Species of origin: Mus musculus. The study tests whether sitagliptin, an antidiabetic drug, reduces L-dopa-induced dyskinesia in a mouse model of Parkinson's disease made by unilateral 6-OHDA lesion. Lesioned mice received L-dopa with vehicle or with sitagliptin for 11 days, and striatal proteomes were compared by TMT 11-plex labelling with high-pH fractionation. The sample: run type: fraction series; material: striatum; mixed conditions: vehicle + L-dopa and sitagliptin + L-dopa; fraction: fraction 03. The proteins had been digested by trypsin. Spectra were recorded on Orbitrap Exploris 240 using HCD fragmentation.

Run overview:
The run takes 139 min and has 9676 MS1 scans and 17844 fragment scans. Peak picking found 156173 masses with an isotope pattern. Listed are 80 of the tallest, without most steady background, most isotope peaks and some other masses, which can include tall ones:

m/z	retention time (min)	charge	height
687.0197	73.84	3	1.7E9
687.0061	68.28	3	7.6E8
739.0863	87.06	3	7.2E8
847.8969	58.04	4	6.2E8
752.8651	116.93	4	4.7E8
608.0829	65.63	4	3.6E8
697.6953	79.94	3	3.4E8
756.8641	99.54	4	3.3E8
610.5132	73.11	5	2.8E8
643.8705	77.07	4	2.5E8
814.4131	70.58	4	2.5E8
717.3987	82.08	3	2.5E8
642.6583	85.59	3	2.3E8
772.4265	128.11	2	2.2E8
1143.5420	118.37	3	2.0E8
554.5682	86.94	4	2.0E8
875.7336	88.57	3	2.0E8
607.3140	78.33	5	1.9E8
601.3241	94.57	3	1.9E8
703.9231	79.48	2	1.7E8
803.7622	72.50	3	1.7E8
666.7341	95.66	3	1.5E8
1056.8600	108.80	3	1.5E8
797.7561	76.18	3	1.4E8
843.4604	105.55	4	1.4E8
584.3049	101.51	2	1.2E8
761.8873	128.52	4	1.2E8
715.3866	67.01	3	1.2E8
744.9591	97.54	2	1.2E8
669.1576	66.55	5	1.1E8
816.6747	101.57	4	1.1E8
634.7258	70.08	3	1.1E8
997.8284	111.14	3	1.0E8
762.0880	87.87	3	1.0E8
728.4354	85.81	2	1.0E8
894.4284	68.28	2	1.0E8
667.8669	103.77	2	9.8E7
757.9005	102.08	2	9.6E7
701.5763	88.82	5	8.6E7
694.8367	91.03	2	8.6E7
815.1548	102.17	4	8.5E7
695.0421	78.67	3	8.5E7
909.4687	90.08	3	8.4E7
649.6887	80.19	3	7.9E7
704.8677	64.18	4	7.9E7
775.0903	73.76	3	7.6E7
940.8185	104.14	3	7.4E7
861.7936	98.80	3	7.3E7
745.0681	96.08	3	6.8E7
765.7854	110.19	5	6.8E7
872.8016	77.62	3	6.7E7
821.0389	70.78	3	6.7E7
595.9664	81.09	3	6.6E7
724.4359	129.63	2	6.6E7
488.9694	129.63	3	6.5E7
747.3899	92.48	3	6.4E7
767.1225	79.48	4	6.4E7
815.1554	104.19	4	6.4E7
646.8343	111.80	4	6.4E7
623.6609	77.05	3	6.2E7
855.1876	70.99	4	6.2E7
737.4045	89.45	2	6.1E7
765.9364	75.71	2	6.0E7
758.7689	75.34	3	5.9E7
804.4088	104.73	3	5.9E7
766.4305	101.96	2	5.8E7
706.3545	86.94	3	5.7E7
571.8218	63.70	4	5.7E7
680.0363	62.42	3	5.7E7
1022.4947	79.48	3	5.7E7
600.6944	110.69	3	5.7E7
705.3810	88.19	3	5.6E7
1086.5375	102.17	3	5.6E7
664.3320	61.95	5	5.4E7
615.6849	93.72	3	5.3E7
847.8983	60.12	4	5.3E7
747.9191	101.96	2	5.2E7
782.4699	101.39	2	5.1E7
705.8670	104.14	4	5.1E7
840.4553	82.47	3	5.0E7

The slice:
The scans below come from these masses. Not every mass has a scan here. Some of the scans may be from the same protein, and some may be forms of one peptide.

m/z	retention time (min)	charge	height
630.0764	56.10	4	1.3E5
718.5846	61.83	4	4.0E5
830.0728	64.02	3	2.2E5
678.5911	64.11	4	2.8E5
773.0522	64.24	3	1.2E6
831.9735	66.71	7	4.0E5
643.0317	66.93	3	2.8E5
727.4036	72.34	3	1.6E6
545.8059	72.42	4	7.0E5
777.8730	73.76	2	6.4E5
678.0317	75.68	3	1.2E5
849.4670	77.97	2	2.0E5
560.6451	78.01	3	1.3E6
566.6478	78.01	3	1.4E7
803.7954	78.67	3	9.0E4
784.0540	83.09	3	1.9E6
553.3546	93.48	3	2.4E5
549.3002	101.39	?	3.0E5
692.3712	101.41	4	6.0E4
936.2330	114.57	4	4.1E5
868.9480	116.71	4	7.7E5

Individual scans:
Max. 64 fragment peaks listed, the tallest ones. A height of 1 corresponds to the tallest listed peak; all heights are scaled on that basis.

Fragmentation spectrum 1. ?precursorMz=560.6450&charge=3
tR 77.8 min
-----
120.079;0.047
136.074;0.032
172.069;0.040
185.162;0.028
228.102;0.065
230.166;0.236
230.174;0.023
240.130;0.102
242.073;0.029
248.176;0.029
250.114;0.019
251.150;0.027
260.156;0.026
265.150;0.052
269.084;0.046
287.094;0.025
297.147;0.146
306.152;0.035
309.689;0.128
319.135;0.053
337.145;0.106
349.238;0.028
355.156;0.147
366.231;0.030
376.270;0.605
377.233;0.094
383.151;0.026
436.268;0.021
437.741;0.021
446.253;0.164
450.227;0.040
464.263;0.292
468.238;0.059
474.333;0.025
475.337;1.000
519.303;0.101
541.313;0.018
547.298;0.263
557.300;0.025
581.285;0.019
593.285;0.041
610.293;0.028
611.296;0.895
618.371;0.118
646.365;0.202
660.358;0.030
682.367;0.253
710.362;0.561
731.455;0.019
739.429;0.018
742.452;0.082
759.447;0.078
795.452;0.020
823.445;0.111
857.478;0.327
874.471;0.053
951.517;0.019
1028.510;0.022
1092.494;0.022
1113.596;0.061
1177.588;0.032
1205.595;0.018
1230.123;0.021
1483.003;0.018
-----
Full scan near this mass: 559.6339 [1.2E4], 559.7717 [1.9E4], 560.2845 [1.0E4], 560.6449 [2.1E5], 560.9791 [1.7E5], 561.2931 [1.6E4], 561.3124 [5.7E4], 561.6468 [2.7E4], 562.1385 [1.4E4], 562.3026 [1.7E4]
Suggested sequence: (tmt)-FSM(ox)VIDN(-nh3)GIVK(tmt) - 70%
Source protein: Peroxiredoxin-5, mitochondrial (Prdx5, P99029), if the peptide is right
Labelled peaks: 376.270 is y1, 475.337 is y2, 742.452 is y5, 857.478 is y6, 377.233 is b1, 464.263 is b2, 611.296 is b3, 710.362 is b4, 823.445 is b5, 1205.595 is b9, 446.253 is b2-18, 547.298 is b3-64, 593.285 is b3-18, 646.365 is b4-64, 759.447 is b5-64, 874.471 is b6-64, 1028.510 is b8-64, 349.238 is a1, 436.268 is a2, 682.367 is a4, 795.452 is a5, 1177.588 is a9, 383.151 is internal-IDN(-nh3)G, 120.079 is immonium F, 230.166 is intact tag

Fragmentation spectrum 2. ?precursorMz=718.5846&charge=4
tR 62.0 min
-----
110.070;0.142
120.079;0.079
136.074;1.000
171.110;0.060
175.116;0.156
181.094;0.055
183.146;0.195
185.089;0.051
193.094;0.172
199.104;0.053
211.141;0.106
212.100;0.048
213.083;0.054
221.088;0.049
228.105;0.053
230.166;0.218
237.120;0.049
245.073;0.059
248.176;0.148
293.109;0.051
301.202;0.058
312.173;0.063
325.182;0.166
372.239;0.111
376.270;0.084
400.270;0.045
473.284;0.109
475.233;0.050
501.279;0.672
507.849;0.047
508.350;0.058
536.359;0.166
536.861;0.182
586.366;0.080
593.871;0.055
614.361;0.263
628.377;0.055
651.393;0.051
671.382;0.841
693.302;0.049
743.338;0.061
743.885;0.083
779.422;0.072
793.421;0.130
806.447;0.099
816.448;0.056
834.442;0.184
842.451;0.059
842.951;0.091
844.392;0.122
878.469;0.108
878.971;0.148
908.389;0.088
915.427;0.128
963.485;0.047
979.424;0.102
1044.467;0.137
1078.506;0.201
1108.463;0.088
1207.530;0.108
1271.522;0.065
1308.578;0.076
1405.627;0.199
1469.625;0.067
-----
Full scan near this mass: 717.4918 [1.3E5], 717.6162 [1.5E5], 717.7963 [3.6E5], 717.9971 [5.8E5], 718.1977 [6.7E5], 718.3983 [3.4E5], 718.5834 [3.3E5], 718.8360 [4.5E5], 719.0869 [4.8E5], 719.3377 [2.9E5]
Suggested sequence: (tmt)-AAEIGYEDPINPTYEATNAM(ox)YHR - 99%
Source protein: Proline dehydrogenase 1, mitochondrial (Prodh, Q9WU79)
Labelled peaks: 175.116 is y1, 312.173 is y2, 475.233 is y3, 693.302 is y5, 908.389 is y7, 979.424 is y8, 1108.463 is y9, 1271.522 is y10, 1469.625 is y12, 301.202 is b1, 372.239 is b2, 501.279 is b3, 614.361 is b4, 671.382 is b5, 834.442 is b6, 963.485 is b7, 1078.506 is b8, 844.392 is y7-64, 915.427 is y8-64, 1044.467 is y9-64, 1207.530 is y10-64, 1308.578 is y11-64, 1405.627 is y12-64, 473.284 is a3, 586.366 is a4, 806.447 is a6, 171.110 is internal-IG, 181.094 is internal-PT-18, 183.146 is internal-PI-28, 185.089 is internal-DP-28, 193.094 is internal-GY-28, 199.104 is internal-PT, 211.141 is internal-PI, 212.100 is internal-NP, 213.083 is internal-DP, 221.088 is internal-GY, 245.073 is internal-ED, 293.109 is internal-YE, 325.182 is internal-PIN, 110.070 is immonium H, 136.074 is immonium Y, 230.166 is intact tag

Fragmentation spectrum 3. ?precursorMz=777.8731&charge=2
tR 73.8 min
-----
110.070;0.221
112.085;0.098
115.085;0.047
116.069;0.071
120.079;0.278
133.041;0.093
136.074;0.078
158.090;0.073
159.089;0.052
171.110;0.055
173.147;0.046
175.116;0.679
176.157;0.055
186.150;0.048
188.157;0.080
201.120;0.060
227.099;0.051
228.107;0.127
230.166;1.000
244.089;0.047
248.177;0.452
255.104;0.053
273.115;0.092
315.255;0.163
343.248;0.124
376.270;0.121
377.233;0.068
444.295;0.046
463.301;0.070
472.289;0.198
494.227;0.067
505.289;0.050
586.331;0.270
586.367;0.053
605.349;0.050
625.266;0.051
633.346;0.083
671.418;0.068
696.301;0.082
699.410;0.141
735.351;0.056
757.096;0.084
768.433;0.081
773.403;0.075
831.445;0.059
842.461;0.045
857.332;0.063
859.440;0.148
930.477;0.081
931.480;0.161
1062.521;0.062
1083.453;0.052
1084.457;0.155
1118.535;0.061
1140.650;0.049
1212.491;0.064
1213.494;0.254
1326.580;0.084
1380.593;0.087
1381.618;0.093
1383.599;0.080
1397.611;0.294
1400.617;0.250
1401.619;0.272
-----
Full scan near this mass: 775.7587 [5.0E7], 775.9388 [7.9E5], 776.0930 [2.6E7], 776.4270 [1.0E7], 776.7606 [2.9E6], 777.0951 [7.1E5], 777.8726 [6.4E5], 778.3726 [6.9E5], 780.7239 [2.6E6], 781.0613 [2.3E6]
Suggested sequence: (tmt)-IENLC(cam)AMGFDR - 99%
Source protein: Ubiquitin-conjugating enzyme E2 K (Ube2k, P61087)
Labelled peaks: 175.116 is y1, 494.227 is y4, 625.266 is y5, 696.301 is y6, 1083.453 is y9, 1212.491 is y10, 343.248 is b1, 472.289 is b2, 586.331 is b3, 699.410 is b4, 859.440 is b5, 930.477 is b6, 1118.535 is b8, 158.090 is y1-17, 273.115 is y2-17, 315.255 is a1, 444.295 is a2, 671.418 is a4, 831.445 is a5, 112.085 is immonium R-17, 120.079 is immonium F, 133.041 is immonium C(cam), 230.166 is intact tag

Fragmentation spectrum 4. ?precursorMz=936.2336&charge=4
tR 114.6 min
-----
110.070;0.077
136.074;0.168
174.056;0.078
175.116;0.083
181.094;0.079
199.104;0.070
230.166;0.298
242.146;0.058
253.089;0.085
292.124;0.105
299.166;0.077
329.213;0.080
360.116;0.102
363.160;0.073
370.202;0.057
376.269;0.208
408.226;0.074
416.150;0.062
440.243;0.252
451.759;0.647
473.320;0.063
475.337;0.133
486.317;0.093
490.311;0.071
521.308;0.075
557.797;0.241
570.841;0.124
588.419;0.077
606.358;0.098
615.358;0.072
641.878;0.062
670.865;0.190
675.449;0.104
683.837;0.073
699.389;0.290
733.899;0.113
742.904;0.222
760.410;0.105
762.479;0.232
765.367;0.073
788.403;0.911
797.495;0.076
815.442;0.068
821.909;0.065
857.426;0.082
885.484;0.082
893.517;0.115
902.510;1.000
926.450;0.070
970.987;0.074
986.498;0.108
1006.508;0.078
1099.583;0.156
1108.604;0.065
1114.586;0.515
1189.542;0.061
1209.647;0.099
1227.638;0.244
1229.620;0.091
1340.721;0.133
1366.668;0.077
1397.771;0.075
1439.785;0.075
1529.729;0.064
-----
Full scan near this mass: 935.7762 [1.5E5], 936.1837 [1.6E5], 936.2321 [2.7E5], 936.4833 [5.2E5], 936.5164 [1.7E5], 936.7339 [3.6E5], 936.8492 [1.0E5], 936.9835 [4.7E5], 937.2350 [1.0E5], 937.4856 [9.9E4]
Suggested sequence: (ac)-MEGAK(tmt)PTLQLVYQAVQALYHDPDPSGK(tmt)ER - 99%
Source protein: Transportin-3 (Tnpo3, Q6P2B1)
Labelled peaks: 175.116 is y1, 902.510 is y6, 451.759 is y6^2+, 1114.586 is y8, 557.797 is y8^2+, 1229.620 is y9, 1366.668 is y10, 683.837 is y10^2+, 1529.729 is y11, 765.367 is y11^2+, 821.909 is y12^2+, 857.426 is y13^2+, 970.987 is y15^2+, 1006.508 is y16^2+, 174.056 is b1, 360.116 is b3, 788.403 is b5, 986.498 is b7, 1099.583 is b8, 1227.638 is b9, 1340.721 is b10, 670.865 is b10^2+, 1439.785 is b11, 885.484 is y6-17, 760.410 is a5, 181.094 is internal-PT-18, 199.104 is internal-PT, 242.146 is internal-LQ, 253.089 is internal-HD, 292.124 is internal-YQ, 299.166 is internal-QAV, 363.160 is internal-YQA, 370.202 is internal-AVQA, 416.150 is internal-YHD, 440.243 is internal-PTLQ, 486.317 is internal-GAK(tmt), 615.358 is internal-EGAK(tmt), 110.070 is immonium H, 136.074 is immonium Y, 230.166 is intact tag

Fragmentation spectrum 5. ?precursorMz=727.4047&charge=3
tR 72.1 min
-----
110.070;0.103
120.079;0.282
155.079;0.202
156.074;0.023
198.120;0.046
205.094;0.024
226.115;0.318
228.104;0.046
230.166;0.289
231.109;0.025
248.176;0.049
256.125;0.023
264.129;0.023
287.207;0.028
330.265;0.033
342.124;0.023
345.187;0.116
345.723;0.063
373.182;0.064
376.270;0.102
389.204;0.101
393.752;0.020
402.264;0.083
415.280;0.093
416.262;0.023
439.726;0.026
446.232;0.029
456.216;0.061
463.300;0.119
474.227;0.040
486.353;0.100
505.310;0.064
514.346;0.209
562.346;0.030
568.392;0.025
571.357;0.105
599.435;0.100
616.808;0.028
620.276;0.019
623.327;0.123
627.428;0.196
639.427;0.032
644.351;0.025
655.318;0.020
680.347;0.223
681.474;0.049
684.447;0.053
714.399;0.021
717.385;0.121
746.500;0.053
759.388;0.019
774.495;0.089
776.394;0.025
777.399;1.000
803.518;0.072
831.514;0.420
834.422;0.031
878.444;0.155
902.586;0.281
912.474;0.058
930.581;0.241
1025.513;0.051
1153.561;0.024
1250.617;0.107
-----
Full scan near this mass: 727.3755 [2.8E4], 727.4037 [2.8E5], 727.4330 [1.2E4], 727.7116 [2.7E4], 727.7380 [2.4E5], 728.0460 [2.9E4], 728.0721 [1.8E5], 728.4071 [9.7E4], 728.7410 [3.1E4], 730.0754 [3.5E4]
Suggested sequence: K(tmt)GVLFGVPGAFTPGC(cam)SK(tmt) - 98%
Source protein: Peroxiredoxin-5, mitochondrial (Prdx5, P99029)
Labelled peaks: 376.270 is y1, 463.300 is y2, 623.327 is y3, 680.347 is y4, 777.399 is y5, 389.204 is y5^2+, 878.444 is y6, 439.726 is y6^2+, 1025.513 is y7, 1153.561 is y9, 1250.617 is y10, 415.280 is b2, 514.346 is b3, 627.428 is b4, 774.495 is b5, 831.514 is b6, 416.262 is b6^2+, 930.581 is b7, 759.388 is y5-18, 616.808 is y10-18^2+, 505.310 is b8-18^2+, 330.265 is a1, 486.353 is a3, 599.435 is a4, 746.500 is a5, 803.518 is a6, 902.586 is a7, 155.079 is internal-PG, 205.094 is internal-FG, 226.115 is internal-PGA, 256.125 is internal-TPG, 373.182 is internal-PGAF, 474.227 is internal-PGAFT, 120.079 is immonium F, 230.166 is intact tag

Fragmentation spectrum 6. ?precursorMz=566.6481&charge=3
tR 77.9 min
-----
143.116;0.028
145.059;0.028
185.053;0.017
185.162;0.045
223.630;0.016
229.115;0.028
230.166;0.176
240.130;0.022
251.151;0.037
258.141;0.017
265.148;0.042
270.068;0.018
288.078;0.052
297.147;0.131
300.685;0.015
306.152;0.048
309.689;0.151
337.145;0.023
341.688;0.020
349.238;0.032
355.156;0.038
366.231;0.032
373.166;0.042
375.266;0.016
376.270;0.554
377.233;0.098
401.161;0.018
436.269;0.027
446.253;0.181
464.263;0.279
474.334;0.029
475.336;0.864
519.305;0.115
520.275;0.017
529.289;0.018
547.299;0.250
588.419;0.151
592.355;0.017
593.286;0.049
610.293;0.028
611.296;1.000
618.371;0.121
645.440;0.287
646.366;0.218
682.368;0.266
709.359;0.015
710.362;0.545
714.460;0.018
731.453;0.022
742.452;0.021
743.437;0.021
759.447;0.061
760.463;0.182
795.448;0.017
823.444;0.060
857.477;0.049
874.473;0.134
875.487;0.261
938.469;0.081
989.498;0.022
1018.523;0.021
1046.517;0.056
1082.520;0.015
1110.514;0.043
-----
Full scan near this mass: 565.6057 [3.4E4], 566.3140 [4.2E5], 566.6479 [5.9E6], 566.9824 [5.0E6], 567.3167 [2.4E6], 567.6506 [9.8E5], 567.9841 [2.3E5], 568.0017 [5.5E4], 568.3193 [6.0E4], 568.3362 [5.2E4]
Suggested sequence: (tmt)-FSM(ox)VIDN(deam)GIVK(tmt) - 99%
Source protein: Peroxiredoxin-5, mitochondrial (Prdx5, P99029)
Labelled peaks: 376.270 is y1, 475.336 is y2, 588.419 is y3, 645.440 is y4, 760.463 is y5, 875.487 is y6, 377.233 is b1, 464.263 is b2, 611.296 is b3, 710.362 is b4, 823.444 is b5, 938.469 is b6, 1110.514 is b8, 743.437 is y5-17, 857.477 is y6-18, 446.253 is b2-18, 547.299 is b3-64, 593.286 is b3-18, 646.366 is b4-64, 759.447 is b5-64, 874.473 is b6-64, 989.498 is b7-64, 1046.517 is b8-64, 349.238 is a1, 436.269 is a2, 682.368 is a4, 795.448 is a5, 1082.520 is a8, 229.115 is internal-ID, 288.078 is internal-DN(deam)G, 401.161 is internal-IDN(deam)G, 230.166 is intact tag

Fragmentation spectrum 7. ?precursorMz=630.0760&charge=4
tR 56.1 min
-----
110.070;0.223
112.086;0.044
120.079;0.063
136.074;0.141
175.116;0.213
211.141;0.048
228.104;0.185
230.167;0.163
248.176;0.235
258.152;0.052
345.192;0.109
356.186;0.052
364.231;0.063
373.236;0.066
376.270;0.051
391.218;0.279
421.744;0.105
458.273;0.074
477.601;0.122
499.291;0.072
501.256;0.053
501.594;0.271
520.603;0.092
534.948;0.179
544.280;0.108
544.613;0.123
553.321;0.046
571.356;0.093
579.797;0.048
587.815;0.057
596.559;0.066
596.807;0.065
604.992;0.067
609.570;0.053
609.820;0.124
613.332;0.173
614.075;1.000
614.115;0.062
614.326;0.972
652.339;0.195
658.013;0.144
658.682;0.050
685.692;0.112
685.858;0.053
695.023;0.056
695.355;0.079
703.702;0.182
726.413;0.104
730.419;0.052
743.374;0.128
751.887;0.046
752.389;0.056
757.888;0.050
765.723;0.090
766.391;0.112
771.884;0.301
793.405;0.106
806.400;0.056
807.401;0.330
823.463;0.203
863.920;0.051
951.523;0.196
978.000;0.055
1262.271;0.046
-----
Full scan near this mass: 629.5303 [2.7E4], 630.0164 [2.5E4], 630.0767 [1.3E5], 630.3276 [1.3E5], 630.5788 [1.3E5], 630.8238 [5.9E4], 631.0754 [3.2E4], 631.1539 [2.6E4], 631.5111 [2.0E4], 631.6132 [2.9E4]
Suggested sequence: (tmt)-DLIRDQGFRGDGAPLNQLM(ox)R - 99%
Source protein: a variant or close relative of Serine/threonine-protein kinase B-raf (Braf, P28028)
Labelled peaks: 175.116 is y1, 345.192 is b1, 458.273 is b2, 571.356 is b3, 364.231 is b4^2+, 421.744 is b5^2+, 587.815 is b8^2+, 751.887 is b11^2+, 501.594 is b11^3+, 520.603 is b12^3+, 544.280 is b13^3+, 614.326 is b15^3+, 978.000 is b16^2+, 652.339 is b16^3+, 695.023 is b17^3+, 258.152 is y2-64, 499.291 is y4-64, 613.332 is y5-64, 726.413 is y6-64, 823.463 is y7-64, 951.523 is y9-64, 685.858 is b10-17^2+, 743.374 is b11-17^2+, 771.884 is b12-17^2+, 807.401 is b13-17^2+, 614.075 is p-64^4+, 356.186 is internal-LNQ, 112.086 is immonium R-17, 120.079 is immonium F, 230.167 is intact tag, 544.613 is b13^3+ M+1, 695.355 is b17^3+ M+1, 752.389 is b11^2+ M+1

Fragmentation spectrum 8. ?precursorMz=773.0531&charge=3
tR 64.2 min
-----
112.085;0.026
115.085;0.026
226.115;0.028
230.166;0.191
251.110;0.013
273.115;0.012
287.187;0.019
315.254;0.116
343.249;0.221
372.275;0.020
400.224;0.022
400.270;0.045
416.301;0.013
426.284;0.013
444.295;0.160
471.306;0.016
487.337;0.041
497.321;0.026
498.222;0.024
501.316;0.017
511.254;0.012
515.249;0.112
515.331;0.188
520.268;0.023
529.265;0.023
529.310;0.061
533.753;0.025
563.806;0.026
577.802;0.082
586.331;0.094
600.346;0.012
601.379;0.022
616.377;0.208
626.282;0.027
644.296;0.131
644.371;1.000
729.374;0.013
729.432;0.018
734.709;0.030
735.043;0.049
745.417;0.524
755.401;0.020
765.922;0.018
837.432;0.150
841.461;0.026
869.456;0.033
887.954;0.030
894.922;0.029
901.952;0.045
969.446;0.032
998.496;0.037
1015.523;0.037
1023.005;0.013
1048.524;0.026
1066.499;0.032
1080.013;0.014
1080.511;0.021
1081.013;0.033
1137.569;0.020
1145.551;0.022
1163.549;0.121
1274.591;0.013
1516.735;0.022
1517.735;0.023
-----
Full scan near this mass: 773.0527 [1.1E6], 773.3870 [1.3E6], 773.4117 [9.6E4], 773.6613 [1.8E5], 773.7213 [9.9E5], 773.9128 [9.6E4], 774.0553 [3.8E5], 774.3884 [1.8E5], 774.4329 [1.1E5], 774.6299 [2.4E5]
Suggested sequence: (tmt)-GLEGPWERPPPLDEPQRD - 99%
Source protein: Protein phosphatase 1 regulatory subunit 1B (Ppp1r1b, Q60829)
Labelled peaks: 515.249 is y4, 644.296 is y5, 969.446 is y8, 1066.499 is y9, 533.753 is y9^2+, 1163.549 is y10, 894.922 is y15^2+, 287.187 is b1, 400.270 is b2, 529.310 is b3, 586.331 is b4, 869.456 is b6, 998.496 is b7, 577.802 is b8^2+, 837.432 is b13^2+, 901.952 is b14^2+, 273.115 is y2-17, 498.222 is y4-17, 626.282 is y5-18, 1137.569 is b8-17, 372.275 is a2, 501.316 is a3, 841.461 is a6, 511.254 is internal-EPQR, 520.268 is internal-PPPLD, 112.085 is immonium R-17, 230.166 is intact tag

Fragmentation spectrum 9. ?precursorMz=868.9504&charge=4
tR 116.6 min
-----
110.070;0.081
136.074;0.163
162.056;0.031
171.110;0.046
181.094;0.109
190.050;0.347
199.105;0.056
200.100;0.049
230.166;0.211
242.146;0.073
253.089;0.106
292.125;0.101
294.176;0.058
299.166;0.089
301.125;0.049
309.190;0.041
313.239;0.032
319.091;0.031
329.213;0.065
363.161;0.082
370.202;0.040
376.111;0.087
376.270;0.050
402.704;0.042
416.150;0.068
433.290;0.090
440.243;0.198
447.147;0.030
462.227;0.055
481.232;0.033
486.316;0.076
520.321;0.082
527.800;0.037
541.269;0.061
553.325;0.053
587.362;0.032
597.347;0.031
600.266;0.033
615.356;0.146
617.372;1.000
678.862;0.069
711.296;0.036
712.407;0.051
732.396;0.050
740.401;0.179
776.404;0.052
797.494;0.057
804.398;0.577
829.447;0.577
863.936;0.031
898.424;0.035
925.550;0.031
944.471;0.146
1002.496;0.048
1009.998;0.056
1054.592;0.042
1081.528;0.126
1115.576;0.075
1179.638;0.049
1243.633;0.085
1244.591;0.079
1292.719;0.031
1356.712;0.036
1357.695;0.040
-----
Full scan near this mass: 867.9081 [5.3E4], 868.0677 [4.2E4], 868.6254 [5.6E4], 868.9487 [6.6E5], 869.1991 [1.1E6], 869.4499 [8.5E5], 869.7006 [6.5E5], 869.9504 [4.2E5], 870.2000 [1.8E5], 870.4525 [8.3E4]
Suggested sequence: (ac)-M(ox)EGAK(tmt)PTLQLVYQAVQALYHDPDPSGK(tmt) - 99%
Source protein: Transportin-3 (Tnpo3, Q6P2B1)
Labelled peaks: 376.270 is y1, 433.290 is y2, 520.321 is y3, 617.372 is y4, 309.190 is y4^2+, 732.396 is y5, 829.447 is y6, 944.471 is y7, 1081.528 is y8, 541.269 is y8^2+, 1244.591 is y9, 863.936 is y14^2+, 190.050 is b1, 319.091 is b2, 376.111 is b3, 447.147 is b4, 804.398 is b5, 402.704 is b5^2+, 1002.496 is b7, 1115.576 is b8, 1243.633 is b9, 1356.712 is b10, 678.862 is b10^2+, 740.401 is b5-64, 1179.638 is b9-64, 1292.719 is b10-64, 162.056 is a1, 776.404 is a5, 171.110 is internal-AV, 181.094 is internal-PT-18, 199.105 is internal-PT, 200.100 is internal-QA, 242.146 is internal-LQ, 253.089 is internal-HD, 292.125 is internal-YQ, 299.166 is internal-QAV, 301.125 is internal-YH, 363.161 is internal-YQA, 370.202 is internal-AVQA, 416.150 is internal-YHD, 440.243 is internal-PTLQ, 462.227 is internal-VYQA, 486.316 is internal-GAK(tmt), 553.325 is internal-PTLQL, 615.356 is internal-EGAK(tmt), 110.070 is immonium H, 136.074 is immonium Y, 230.166 is intact tag

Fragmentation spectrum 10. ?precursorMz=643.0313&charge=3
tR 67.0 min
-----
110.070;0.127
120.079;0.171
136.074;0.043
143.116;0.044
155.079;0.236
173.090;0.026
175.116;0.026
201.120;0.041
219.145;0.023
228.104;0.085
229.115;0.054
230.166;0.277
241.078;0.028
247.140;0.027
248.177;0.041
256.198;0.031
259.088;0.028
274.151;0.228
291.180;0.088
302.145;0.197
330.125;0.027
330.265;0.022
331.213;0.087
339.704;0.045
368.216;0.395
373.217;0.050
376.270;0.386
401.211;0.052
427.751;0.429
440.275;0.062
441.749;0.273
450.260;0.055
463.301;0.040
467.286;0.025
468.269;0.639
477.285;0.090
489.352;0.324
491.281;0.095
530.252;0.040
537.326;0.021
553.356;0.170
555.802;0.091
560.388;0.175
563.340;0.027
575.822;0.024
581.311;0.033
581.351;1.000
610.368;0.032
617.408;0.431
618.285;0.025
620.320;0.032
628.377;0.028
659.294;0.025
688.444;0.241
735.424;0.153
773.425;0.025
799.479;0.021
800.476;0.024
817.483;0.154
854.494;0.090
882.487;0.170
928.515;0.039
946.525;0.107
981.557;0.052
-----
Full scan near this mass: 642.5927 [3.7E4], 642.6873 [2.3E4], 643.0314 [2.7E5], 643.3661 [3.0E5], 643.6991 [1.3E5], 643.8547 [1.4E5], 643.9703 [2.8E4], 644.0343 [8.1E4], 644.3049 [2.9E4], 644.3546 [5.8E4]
Suggested sequence: (tmt)-THLPGFVEQ(deam)AGALK(tmt) - 99%
Source protein: Peroxiredoxin-5, mitochondrial (Prdx5, P99029)
Labelled peaks: 376.270 is y1, 489.352 is y2, 560.388 is y3, 617.408 is y4, 688.444 is y5, 817.483 is y6, 946.525 is y7, 331.213 is b1, 468.269 is b2, 581.351 is b3, 291.180 is b3^2+, 339.704 is b4^2+, 735.424 is b5, 368.216 is b5^2+, 882.487 is b6, 441.749 is b6^2+, 981.557 is b7, 491.281 is b7^2+, 555.802 is b8^2+, 620.320 is b9^2+, 928.515 is y7-18, 450.260 is b2-18, 563.340 is b3-18, 440.275 is a2, 553.356 is a3, 854.494 is a6, 155.079 is internal-PG, 201.120 is internal-VE-28, 219.145 is internal-FV-28, 229.115 is internal-VE, 241.078 is internal-EQ(deam)-18, 247.140 is internal-FV, 259.088 is internal-EQ(deam), 302.145 is internal-PGF, 330.125 is internal-EQ(deam)A, 401.211 is internal-PGFV, 530.252 is internal-PGFVE, 659.294 is internal-PGFVEQ(deam), 110.070 is immonium H, 120.079 is immonium F, 230.166 is intact tag

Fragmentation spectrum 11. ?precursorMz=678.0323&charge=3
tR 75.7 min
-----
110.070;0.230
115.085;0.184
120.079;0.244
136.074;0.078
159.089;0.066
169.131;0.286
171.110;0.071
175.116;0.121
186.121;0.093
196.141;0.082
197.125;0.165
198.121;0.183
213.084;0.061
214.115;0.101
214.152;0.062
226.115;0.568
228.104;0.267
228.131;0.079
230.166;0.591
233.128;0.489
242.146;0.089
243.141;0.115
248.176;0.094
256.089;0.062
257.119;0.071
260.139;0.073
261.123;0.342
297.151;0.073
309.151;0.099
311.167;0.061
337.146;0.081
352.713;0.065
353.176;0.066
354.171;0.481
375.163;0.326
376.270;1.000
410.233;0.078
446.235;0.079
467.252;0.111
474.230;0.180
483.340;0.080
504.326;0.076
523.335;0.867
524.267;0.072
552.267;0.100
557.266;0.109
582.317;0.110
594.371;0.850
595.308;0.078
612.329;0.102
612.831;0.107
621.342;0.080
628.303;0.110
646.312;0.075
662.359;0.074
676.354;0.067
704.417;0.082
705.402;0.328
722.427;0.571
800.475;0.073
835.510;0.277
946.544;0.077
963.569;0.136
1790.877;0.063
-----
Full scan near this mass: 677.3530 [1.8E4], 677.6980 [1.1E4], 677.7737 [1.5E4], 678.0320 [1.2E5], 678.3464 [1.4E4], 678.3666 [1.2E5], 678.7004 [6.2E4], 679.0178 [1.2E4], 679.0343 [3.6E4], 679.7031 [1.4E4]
Suggested sequence: M(ox)LNVTAPTPQQLQAFK(tmt) - 99%
Source protein: Serine/threonine-protein kinase B-raf (Braf, P28028)
Labelled peaks: 376.270 is y1, 523.335 is y2, 594.371 is y3, 722.427 is y4, 835.510 is y5, 963.569 is y6, 261.123 is b2, 375.163 is b3, 474.230 is b4, 646.312 is b6, 704.417 is y4-18, 705.402 is y4-17, 946.544 is y6-17, 197.125 is b2-64, 311.167 is b3-64, 410.233 is b4-64, 557.266 is b5-18, 582.317 is b6-64, 628.303 is b6-18, 233.128 is a2, 446.235 is a4, 186.121 is internal-NV-28, 198.121 is internal-PQ-28, 214.115 is internal-NV, 214.152 is internal-QL-28, 226.115 is internal-PQ, 228.131 is internal-LN, 242.146 is internal-QL, 257.119 is internal-QQ, 354.171 is internal-PQQ, 467.252 is internal-PQQL, 552.267 is internal-PTPQQ, 595.308 is internal-PQQLQ, 120.079 is immonium F, 230.166 is intact tag

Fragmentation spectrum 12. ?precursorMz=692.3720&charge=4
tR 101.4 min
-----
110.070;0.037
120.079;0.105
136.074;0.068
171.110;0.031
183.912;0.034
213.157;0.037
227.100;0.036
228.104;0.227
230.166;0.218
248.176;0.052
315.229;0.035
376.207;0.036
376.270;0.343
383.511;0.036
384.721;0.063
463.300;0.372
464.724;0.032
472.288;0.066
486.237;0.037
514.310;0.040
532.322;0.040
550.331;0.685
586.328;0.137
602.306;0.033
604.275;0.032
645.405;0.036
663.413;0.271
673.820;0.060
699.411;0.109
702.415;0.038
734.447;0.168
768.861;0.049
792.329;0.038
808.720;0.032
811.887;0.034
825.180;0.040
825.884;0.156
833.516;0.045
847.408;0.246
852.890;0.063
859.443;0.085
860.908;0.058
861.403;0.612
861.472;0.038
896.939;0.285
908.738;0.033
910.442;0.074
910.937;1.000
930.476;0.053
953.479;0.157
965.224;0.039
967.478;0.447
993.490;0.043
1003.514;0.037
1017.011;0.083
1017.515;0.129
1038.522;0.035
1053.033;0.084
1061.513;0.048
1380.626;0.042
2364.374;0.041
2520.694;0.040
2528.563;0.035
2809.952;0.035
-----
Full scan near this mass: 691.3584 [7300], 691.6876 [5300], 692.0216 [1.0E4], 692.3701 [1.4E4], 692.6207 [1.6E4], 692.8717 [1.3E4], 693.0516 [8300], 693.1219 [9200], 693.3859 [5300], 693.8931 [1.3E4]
Relative to scan 3, this peptide measures about 1211.73 Da heavier. Shared peaks include that scan's b2, b3, b4, b5 and b6.
Suggested sequence: (tmt)-IENLC(cam)AMGFDRNAVIVALSSK(tmt) - 99%
Source protein: Ubiquitin-conjugating enzyme E2 K (Ube2k, P61087)
Labelled peaks: 376.270 is y1, 463.300 is y2, 550.331 is y3, 663.413 is y4, 734.447 is y5, 833.516 is y6, 472.288 is b2, 586.328 is b3, 699.411 is b4, 859.443 is b5, 930.476 is b6, 1061.513 is b7, 1380.626 is b10, 768.861 is b11^2+, 825.884 is b12^2+, 861.403 is b13^2+, 910.937 is b14^2+, 967.478 is b15^2+, 1017.011 is b16^2+, 532.322 is y3-18, 645.405 is y4-18, 852.890 is b13-17^2+, 171.110 is internal-AV, 213.157 is internal-VI, 120.079 is immonium F, 230.166 is intact tag, 1017.515 is b16^2+ M+1

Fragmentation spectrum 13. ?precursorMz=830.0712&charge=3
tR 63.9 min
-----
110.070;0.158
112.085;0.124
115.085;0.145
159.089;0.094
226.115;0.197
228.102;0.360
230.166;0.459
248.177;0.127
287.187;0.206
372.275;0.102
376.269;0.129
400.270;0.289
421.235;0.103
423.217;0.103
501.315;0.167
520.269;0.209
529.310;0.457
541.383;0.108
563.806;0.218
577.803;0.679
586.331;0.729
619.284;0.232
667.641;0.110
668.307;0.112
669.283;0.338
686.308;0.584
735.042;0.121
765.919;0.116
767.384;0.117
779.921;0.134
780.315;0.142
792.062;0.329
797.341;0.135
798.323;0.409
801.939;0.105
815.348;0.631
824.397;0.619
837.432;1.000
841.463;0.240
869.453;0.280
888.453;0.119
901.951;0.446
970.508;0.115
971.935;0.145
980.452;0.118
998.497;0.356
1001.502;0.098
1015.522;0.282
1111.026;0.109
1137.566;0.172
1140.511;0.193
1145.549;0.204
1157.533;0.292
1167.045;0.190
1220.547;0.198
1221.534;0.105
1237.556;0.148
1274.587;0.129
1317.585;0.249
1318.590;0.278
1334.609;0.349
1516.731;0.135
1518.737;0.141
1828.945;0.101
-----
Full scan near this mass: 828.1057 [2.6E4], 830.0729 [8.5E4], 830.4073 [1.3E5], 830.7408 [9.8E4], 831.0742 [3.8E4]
Compared with scan 8, the neutral mass is about 171.05 Da heavier. The peaks in common include that scan's b2, b3, b4, b6, b7, b8^2+, b13^2+ and b14^2+. Shifted by that mass, divided by the ion's charge: scan 8's y4 to 686.308 (y6 here), y5 to 815.348 (y7 here), y8 to 1140.511 (y10 here), y9 to 1237.556 (y11 here), y9^2+ to 619.284 (y11^2+ here).
Suggested sequence: (tmt)-GLEGPWERPPPLDEPQRDGN - 99%
Source protein: Protein phosphatase 1 regulatory subunit 1B (Ppp1r1b, Q60829)
Labelled peaks: 686.308 is y6, 815.348 is y7, 1140.511 is y10, 1237.556 is y11, 619.284 is y11^2+, 1334.609 is y12, 980.452 is y17^2+, 287.187 is b1, 400.270 is b2, 529.310 is b3, 586.331 is b4, 869.453 is b6, 998.497 is b7, 577.803 is b8^2+, 779.921 is b12^2+, 837.432 is b13^2+, 901.951 is b14^2+, 669.283 is y6-17, 797.341 is y7-18, 798.323 is y7-17, 1317.585 is y12-17, 971.935 is y17-17^2+, 1137.566 is b8-17, 372.275 is a2, 501.315 is a3, 841.463 is a6, 970.508 is a7, 824.397 is p-17^3+, 226.115 is internal-PQ, 423.217 is internal-PPLD, 520.269 is internal-PPPLD, 112.085 is immonium R-17, 159.089 is immonium W, 230.166 is intact tag, 1318.590 is y12-17 M+1

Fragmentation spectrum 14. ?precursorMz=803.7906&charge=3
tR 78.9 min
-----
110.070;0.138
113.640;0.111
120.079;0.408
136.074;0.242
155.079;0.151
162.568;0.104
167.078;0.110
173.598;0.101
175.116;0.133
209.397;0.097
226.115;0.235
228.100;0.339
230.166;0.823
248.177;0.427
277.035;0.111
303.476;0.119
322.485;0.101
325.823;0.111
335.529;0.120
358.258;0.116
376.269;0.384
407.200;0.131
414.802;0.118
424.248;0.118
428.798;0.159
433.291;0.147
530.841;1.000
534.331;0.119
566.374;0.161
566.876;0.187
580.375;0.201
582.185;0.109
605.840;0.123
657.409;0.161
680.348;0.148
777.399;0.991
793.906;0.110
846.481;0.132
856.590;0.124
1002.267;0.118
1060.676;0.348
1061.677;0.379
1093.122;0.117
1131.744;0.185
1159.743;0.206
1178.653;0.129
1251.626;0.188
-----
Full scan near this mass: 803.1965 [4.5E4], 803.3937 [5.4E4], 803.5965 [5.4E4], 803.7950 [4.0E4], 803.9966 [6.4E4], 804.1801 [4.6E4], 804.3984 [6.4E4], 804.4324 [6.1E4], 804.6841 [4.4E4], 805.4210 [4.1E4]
Relative to scan 5, the neutral mass is about 229.16 Da heavier. The peaks in common include that scan's y1, y4 and y5. Moved by the same mass, divided by the ion's charge: that scan's b4 to 856.590, b6 to 1060.676, b6^2+ to 530.841, b7 to 1159.743.
Suggested sequence: (tmt)-K(tmt)GVLFGVPGAFTPGC(cam)SK(tmt) - 90%
Source protein: Peroxiredoxin-5, mitochondrial (Prdx5, P99029)
Labelled peaks: 376.269 is y1, 680.348 is y4, 777.399 is y5, 856.590 is b4, 428.798 is b4^2+, 1060.676 is b6, 530.841 is b6^2+, 1159.743 is b7, 580.375 is b7^2+, 657.409 is b9^2+, 358.258 is y1-18, 1131.744 is a7, 226.115 is internal-PGA, 120.079 is immonium F, 230.166 is intact tag, 1061.677 is b6 M+1

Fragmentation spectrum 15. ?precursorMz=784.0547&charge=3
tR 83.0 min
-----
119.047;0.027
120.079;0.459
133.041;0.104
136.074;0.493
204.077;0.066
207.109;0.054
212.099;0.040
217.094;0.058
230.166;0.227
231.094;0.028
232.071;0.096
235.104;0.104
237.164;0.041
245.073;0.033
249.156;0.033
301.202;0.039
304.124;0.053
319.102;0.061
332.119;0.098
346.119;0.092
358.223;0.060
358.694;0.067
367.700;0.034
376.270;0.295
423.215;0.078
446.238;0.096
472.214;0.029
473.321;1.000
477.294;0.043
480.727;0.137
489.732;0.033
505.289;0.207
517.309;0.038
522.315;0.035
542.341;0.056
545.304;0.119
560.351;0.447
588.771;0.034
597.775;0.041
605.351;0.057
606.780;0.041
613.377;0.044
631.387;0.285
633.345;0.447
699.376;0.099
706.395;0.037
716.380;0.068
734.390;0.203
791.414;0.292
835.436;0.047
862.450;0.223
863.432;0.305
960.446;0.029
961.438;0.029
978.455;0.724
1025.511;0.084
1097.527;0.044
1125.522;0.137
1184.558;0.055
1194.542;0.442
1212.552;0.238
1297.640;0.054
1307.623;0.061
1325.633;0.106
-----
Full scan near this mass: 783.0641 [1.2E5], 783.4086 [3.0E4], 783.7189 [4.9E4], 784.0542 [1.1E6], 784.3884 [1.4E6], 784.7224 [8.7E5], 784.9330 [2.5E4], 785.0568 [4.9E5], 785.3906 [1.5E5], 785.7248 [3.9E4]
Suggested sequence: (tmt)-AGFQTEDFSLYAC(cam)ASPK(tmt) - 99%
Source protein: Serine/threonine-protein kinase B-raf (Braf, P28028)
Labelled peaks: 376.270 is y1, 473.321 is y2, 237.164 is y2^2+, 560.351 is y3, 631.387 is y4, 791.414 is y5, 862.450 is y6, 1025.511 is y7, 301.202 is b1, 358.223 is b2, 505.289 is b3, 633.345 is b4, 734.390 is b5, 863.432 is b6, 978.455 is b7, 1125.522 is b8, 1212.552 is b9, 1325.633 is b10, 542.341 is y3-18, 613.377 is y4-18, 423.215 is y6-17^2+, 716.380 is b5-18, 960.446 is b7-18, 961.438 is b7-17, 1194.542 is b9-18, 1307.623 is b10-18, 477.294 is a3, 605.351 is a4, 706.395 is a5, 835.436 is a6, 1097.527 is a8, 1184.558 is a9, 1297.640 is a10, 204.077 is internal-AC(cam)-28, 207.109 is internal-FS-28, 217.094 is internal-FS-18, 231.094 is internal-TE, 232.071 is internal-AC(cam), 235.104 is internal-FS, 245.073 is internal-ED, 319.102 is internal-C(cam)AS, 346.119 is internal-TED, 120.079 is immonium F, 133.041 is immonium C(cam), 136.074 is immonium Y, 230.166 is intact tag

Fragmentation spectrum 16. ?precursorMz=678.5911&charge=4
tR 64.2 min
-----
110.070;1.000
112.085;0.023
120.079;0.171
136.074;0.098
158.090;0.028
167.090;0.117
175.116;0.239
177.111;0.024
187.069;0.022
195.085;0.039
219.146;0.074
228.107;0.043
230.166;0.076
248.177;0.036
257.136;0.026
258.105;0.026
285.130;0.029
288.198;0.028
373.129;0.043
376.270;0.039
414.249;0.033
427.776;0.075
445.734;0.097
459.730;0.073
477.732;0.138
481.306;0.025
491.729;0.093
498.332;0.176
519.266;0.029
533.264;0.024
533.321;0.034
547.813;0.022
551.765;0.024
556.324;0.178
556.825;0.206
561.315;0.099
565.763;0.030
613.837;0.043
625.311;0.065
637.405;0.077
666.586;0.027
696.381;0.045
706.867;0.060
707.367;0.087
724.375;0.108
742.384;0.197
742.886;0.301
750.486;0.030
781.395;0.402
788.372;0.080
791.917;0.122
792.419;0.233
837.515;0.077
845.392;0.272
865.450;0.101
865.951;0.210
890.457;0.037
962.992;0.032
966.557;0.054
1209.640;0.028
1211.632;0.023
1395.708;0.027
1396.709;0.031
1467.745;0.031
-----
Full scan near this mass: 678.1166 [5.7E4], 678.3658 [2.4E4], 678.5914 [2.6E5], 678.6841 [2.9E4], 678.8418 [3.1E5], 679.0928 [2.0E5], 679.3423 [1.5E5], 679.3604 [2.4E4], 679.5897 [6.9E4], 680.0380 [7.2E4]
Suggested sequence: (tmt)-M(ox)TFYGHFVAGEDQESIRPLIR - 99%
Source protein: Proline dehydrogenase 1, mitochondrial (Prodh, Q9WU79)
Labelled peaks: 175.116 is y1, 288.198 is y2, 498.332 is y4, 427.776 is y7^2+, 556.324 is y9^2+, 613.837 is y10^2+, 706.867 is y12^2+, 742.384 is y13^2+, 791.917 is y14^2+, 865.450 is y15^2+, 625.311 is b3, 788.372 is b4, 845.392 is b5, 491.729 is b6^2+, 158.090 is y1-17, 481.306 is y4-17, 637.405 is y5-17, 750.486 is y6-17, 837.515 is y7-17, 966.557 is y8-17, 547.813 is y9-17^2+, 1209.640 is y10-17, 1395.708 is y12-17, 414.249 is b2-64, 561.315 is b3-64, 724.375 is b4-64, 781.395 is b5-64, 167.090 is internal-GH-28, 187.069 is internal-GE, 195.085 is internal-GH, 257.136 is internal-HF-28, 258.105 is internal-QE, 285.130 is internal-HF, 373.129 is internal-EDQ, 110.070 is immonium H, 112.085 is immonium R-17, 120.079 is immonium F, 136.074 is immonium Y, 230.166 is intact tag, 556.825 is y9^2+ M+1, 707.367 is y12^2+ M+1, 742.886 is y13^2+ M+1, 792.419 is y14^2+ M+1, 865.951 is y15^2+ M+1, 1396.709 is y12-17 M+1

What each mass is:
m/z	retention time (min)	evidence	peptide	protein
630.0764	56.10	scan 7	(tmt)-DLIRDQGFRGDGAPLNQLM(ox)R	a variant or close relative of Braf
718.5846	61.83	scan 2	(tmt)-AAEIGYEDPINPTYEATNAM(ox)YHR	Prodh
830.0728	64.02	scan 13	(tmt)-GLEGPWERPPPLDEPQRDGN	Ppp1r1b
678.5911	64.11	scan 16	(tmt)-M(ox)TFYGHFVAGEDQESIRPLIR	Prodh
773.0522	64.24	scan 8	(tmt)-GLEGPWERPPPLDEPQRD	Ppp1r1b
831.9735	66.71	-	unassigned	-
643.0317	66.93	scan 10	(tmt)-THLPGFVEQ(deam)AGALK(tmt)	Prdx5
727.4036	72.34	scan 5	K(tmt)GVLFGVPGAFTPGC(cam)SK(tmt)	Prdx5
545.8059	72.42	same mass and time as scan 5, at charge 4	K(tmt)GVLFGVPGAFTPGC(cam)SK(tmt)	Prdx5
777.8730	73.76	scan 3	(tmt)-IENLC(cam)AMGFDR	Ube2k
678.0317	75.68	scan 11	M(ox)LNVTAPTPQQLQAFK(tmt)	Braf
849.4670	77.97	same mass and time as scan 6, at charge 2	(tmt)-FSM(ox)VIDN(deam)GIVK(tmt)	Prdx5
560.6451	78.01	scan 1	(tmt)-FSM(ox)VIDN(-nh3)GIVK(tmt) (uncertain)	Prdx5, if the peptide is right
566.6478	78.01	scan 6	(tmt)-FSM(ox)VIDN(deam)GIVK(tmt)	Prdx5
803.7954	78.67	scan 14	(tmt)-K(tmt)GVLFGVPGAFTPGC(cam)SK(tmt)	Prdx5
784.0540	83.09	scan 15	(tmt)-AGFQTEDFSLYAC(cam)ASPK(tmt)	Braf
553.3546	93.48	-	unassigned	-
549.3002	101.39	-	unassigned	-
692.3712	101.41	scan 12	(tmt)-IENLC(cam)AMGFDRNAVIVALSSK(tmt)	Ube2k
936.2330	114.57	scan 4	(ac)-MEGAK(tmt)PTLQLVYQAVQALYHDPDPSGK(tmt)ER	Tnpo3
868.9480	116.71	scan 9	(ac)-M(ox)EGAK(tmt)PTLQLVYQAVQALYHDPDPSGK(tmt)	Tnpo3

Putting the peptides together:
- Scans 2 and 16: 2 peptides of Proline dehydrogenase 1, mitochondrial (Prodh, Q9WU79). These scans cover residues 110-130 and 453-475 of its 599 residues.
- Scans 3 and 12: 2 peptides of Ubiquitin-conjugating enzyme E2 K (Ube2k, P61087). These scans cover residues 166-186 of its 200 residues.
- Scans 4 and 9: 2 peptides of Transportin-3 (Tnpo3, Q6P2B1). These scans cover residues 1-29 of its 923 residues.
- Scans 5, 6, 10 and 14: 3 peptides of Peroxiredoxin-5, mitochondrial (Prdx5, P99029). These scans cover residues 82-112 and 177-187 of its 210 residues. Scan 1 may belong here too.
- Scans 7, 11 and 15: 3 peptides of Serine/threonine-protein kinase B-raf (Braf, P28028) or of its close relatives.
- Scans 8 and 13: 2 peptides of Protein phosphatase 1 regulatory subunit 1B (Ppp1r1b, Q60829). These scans cover residues 151-170 of its 194 residues.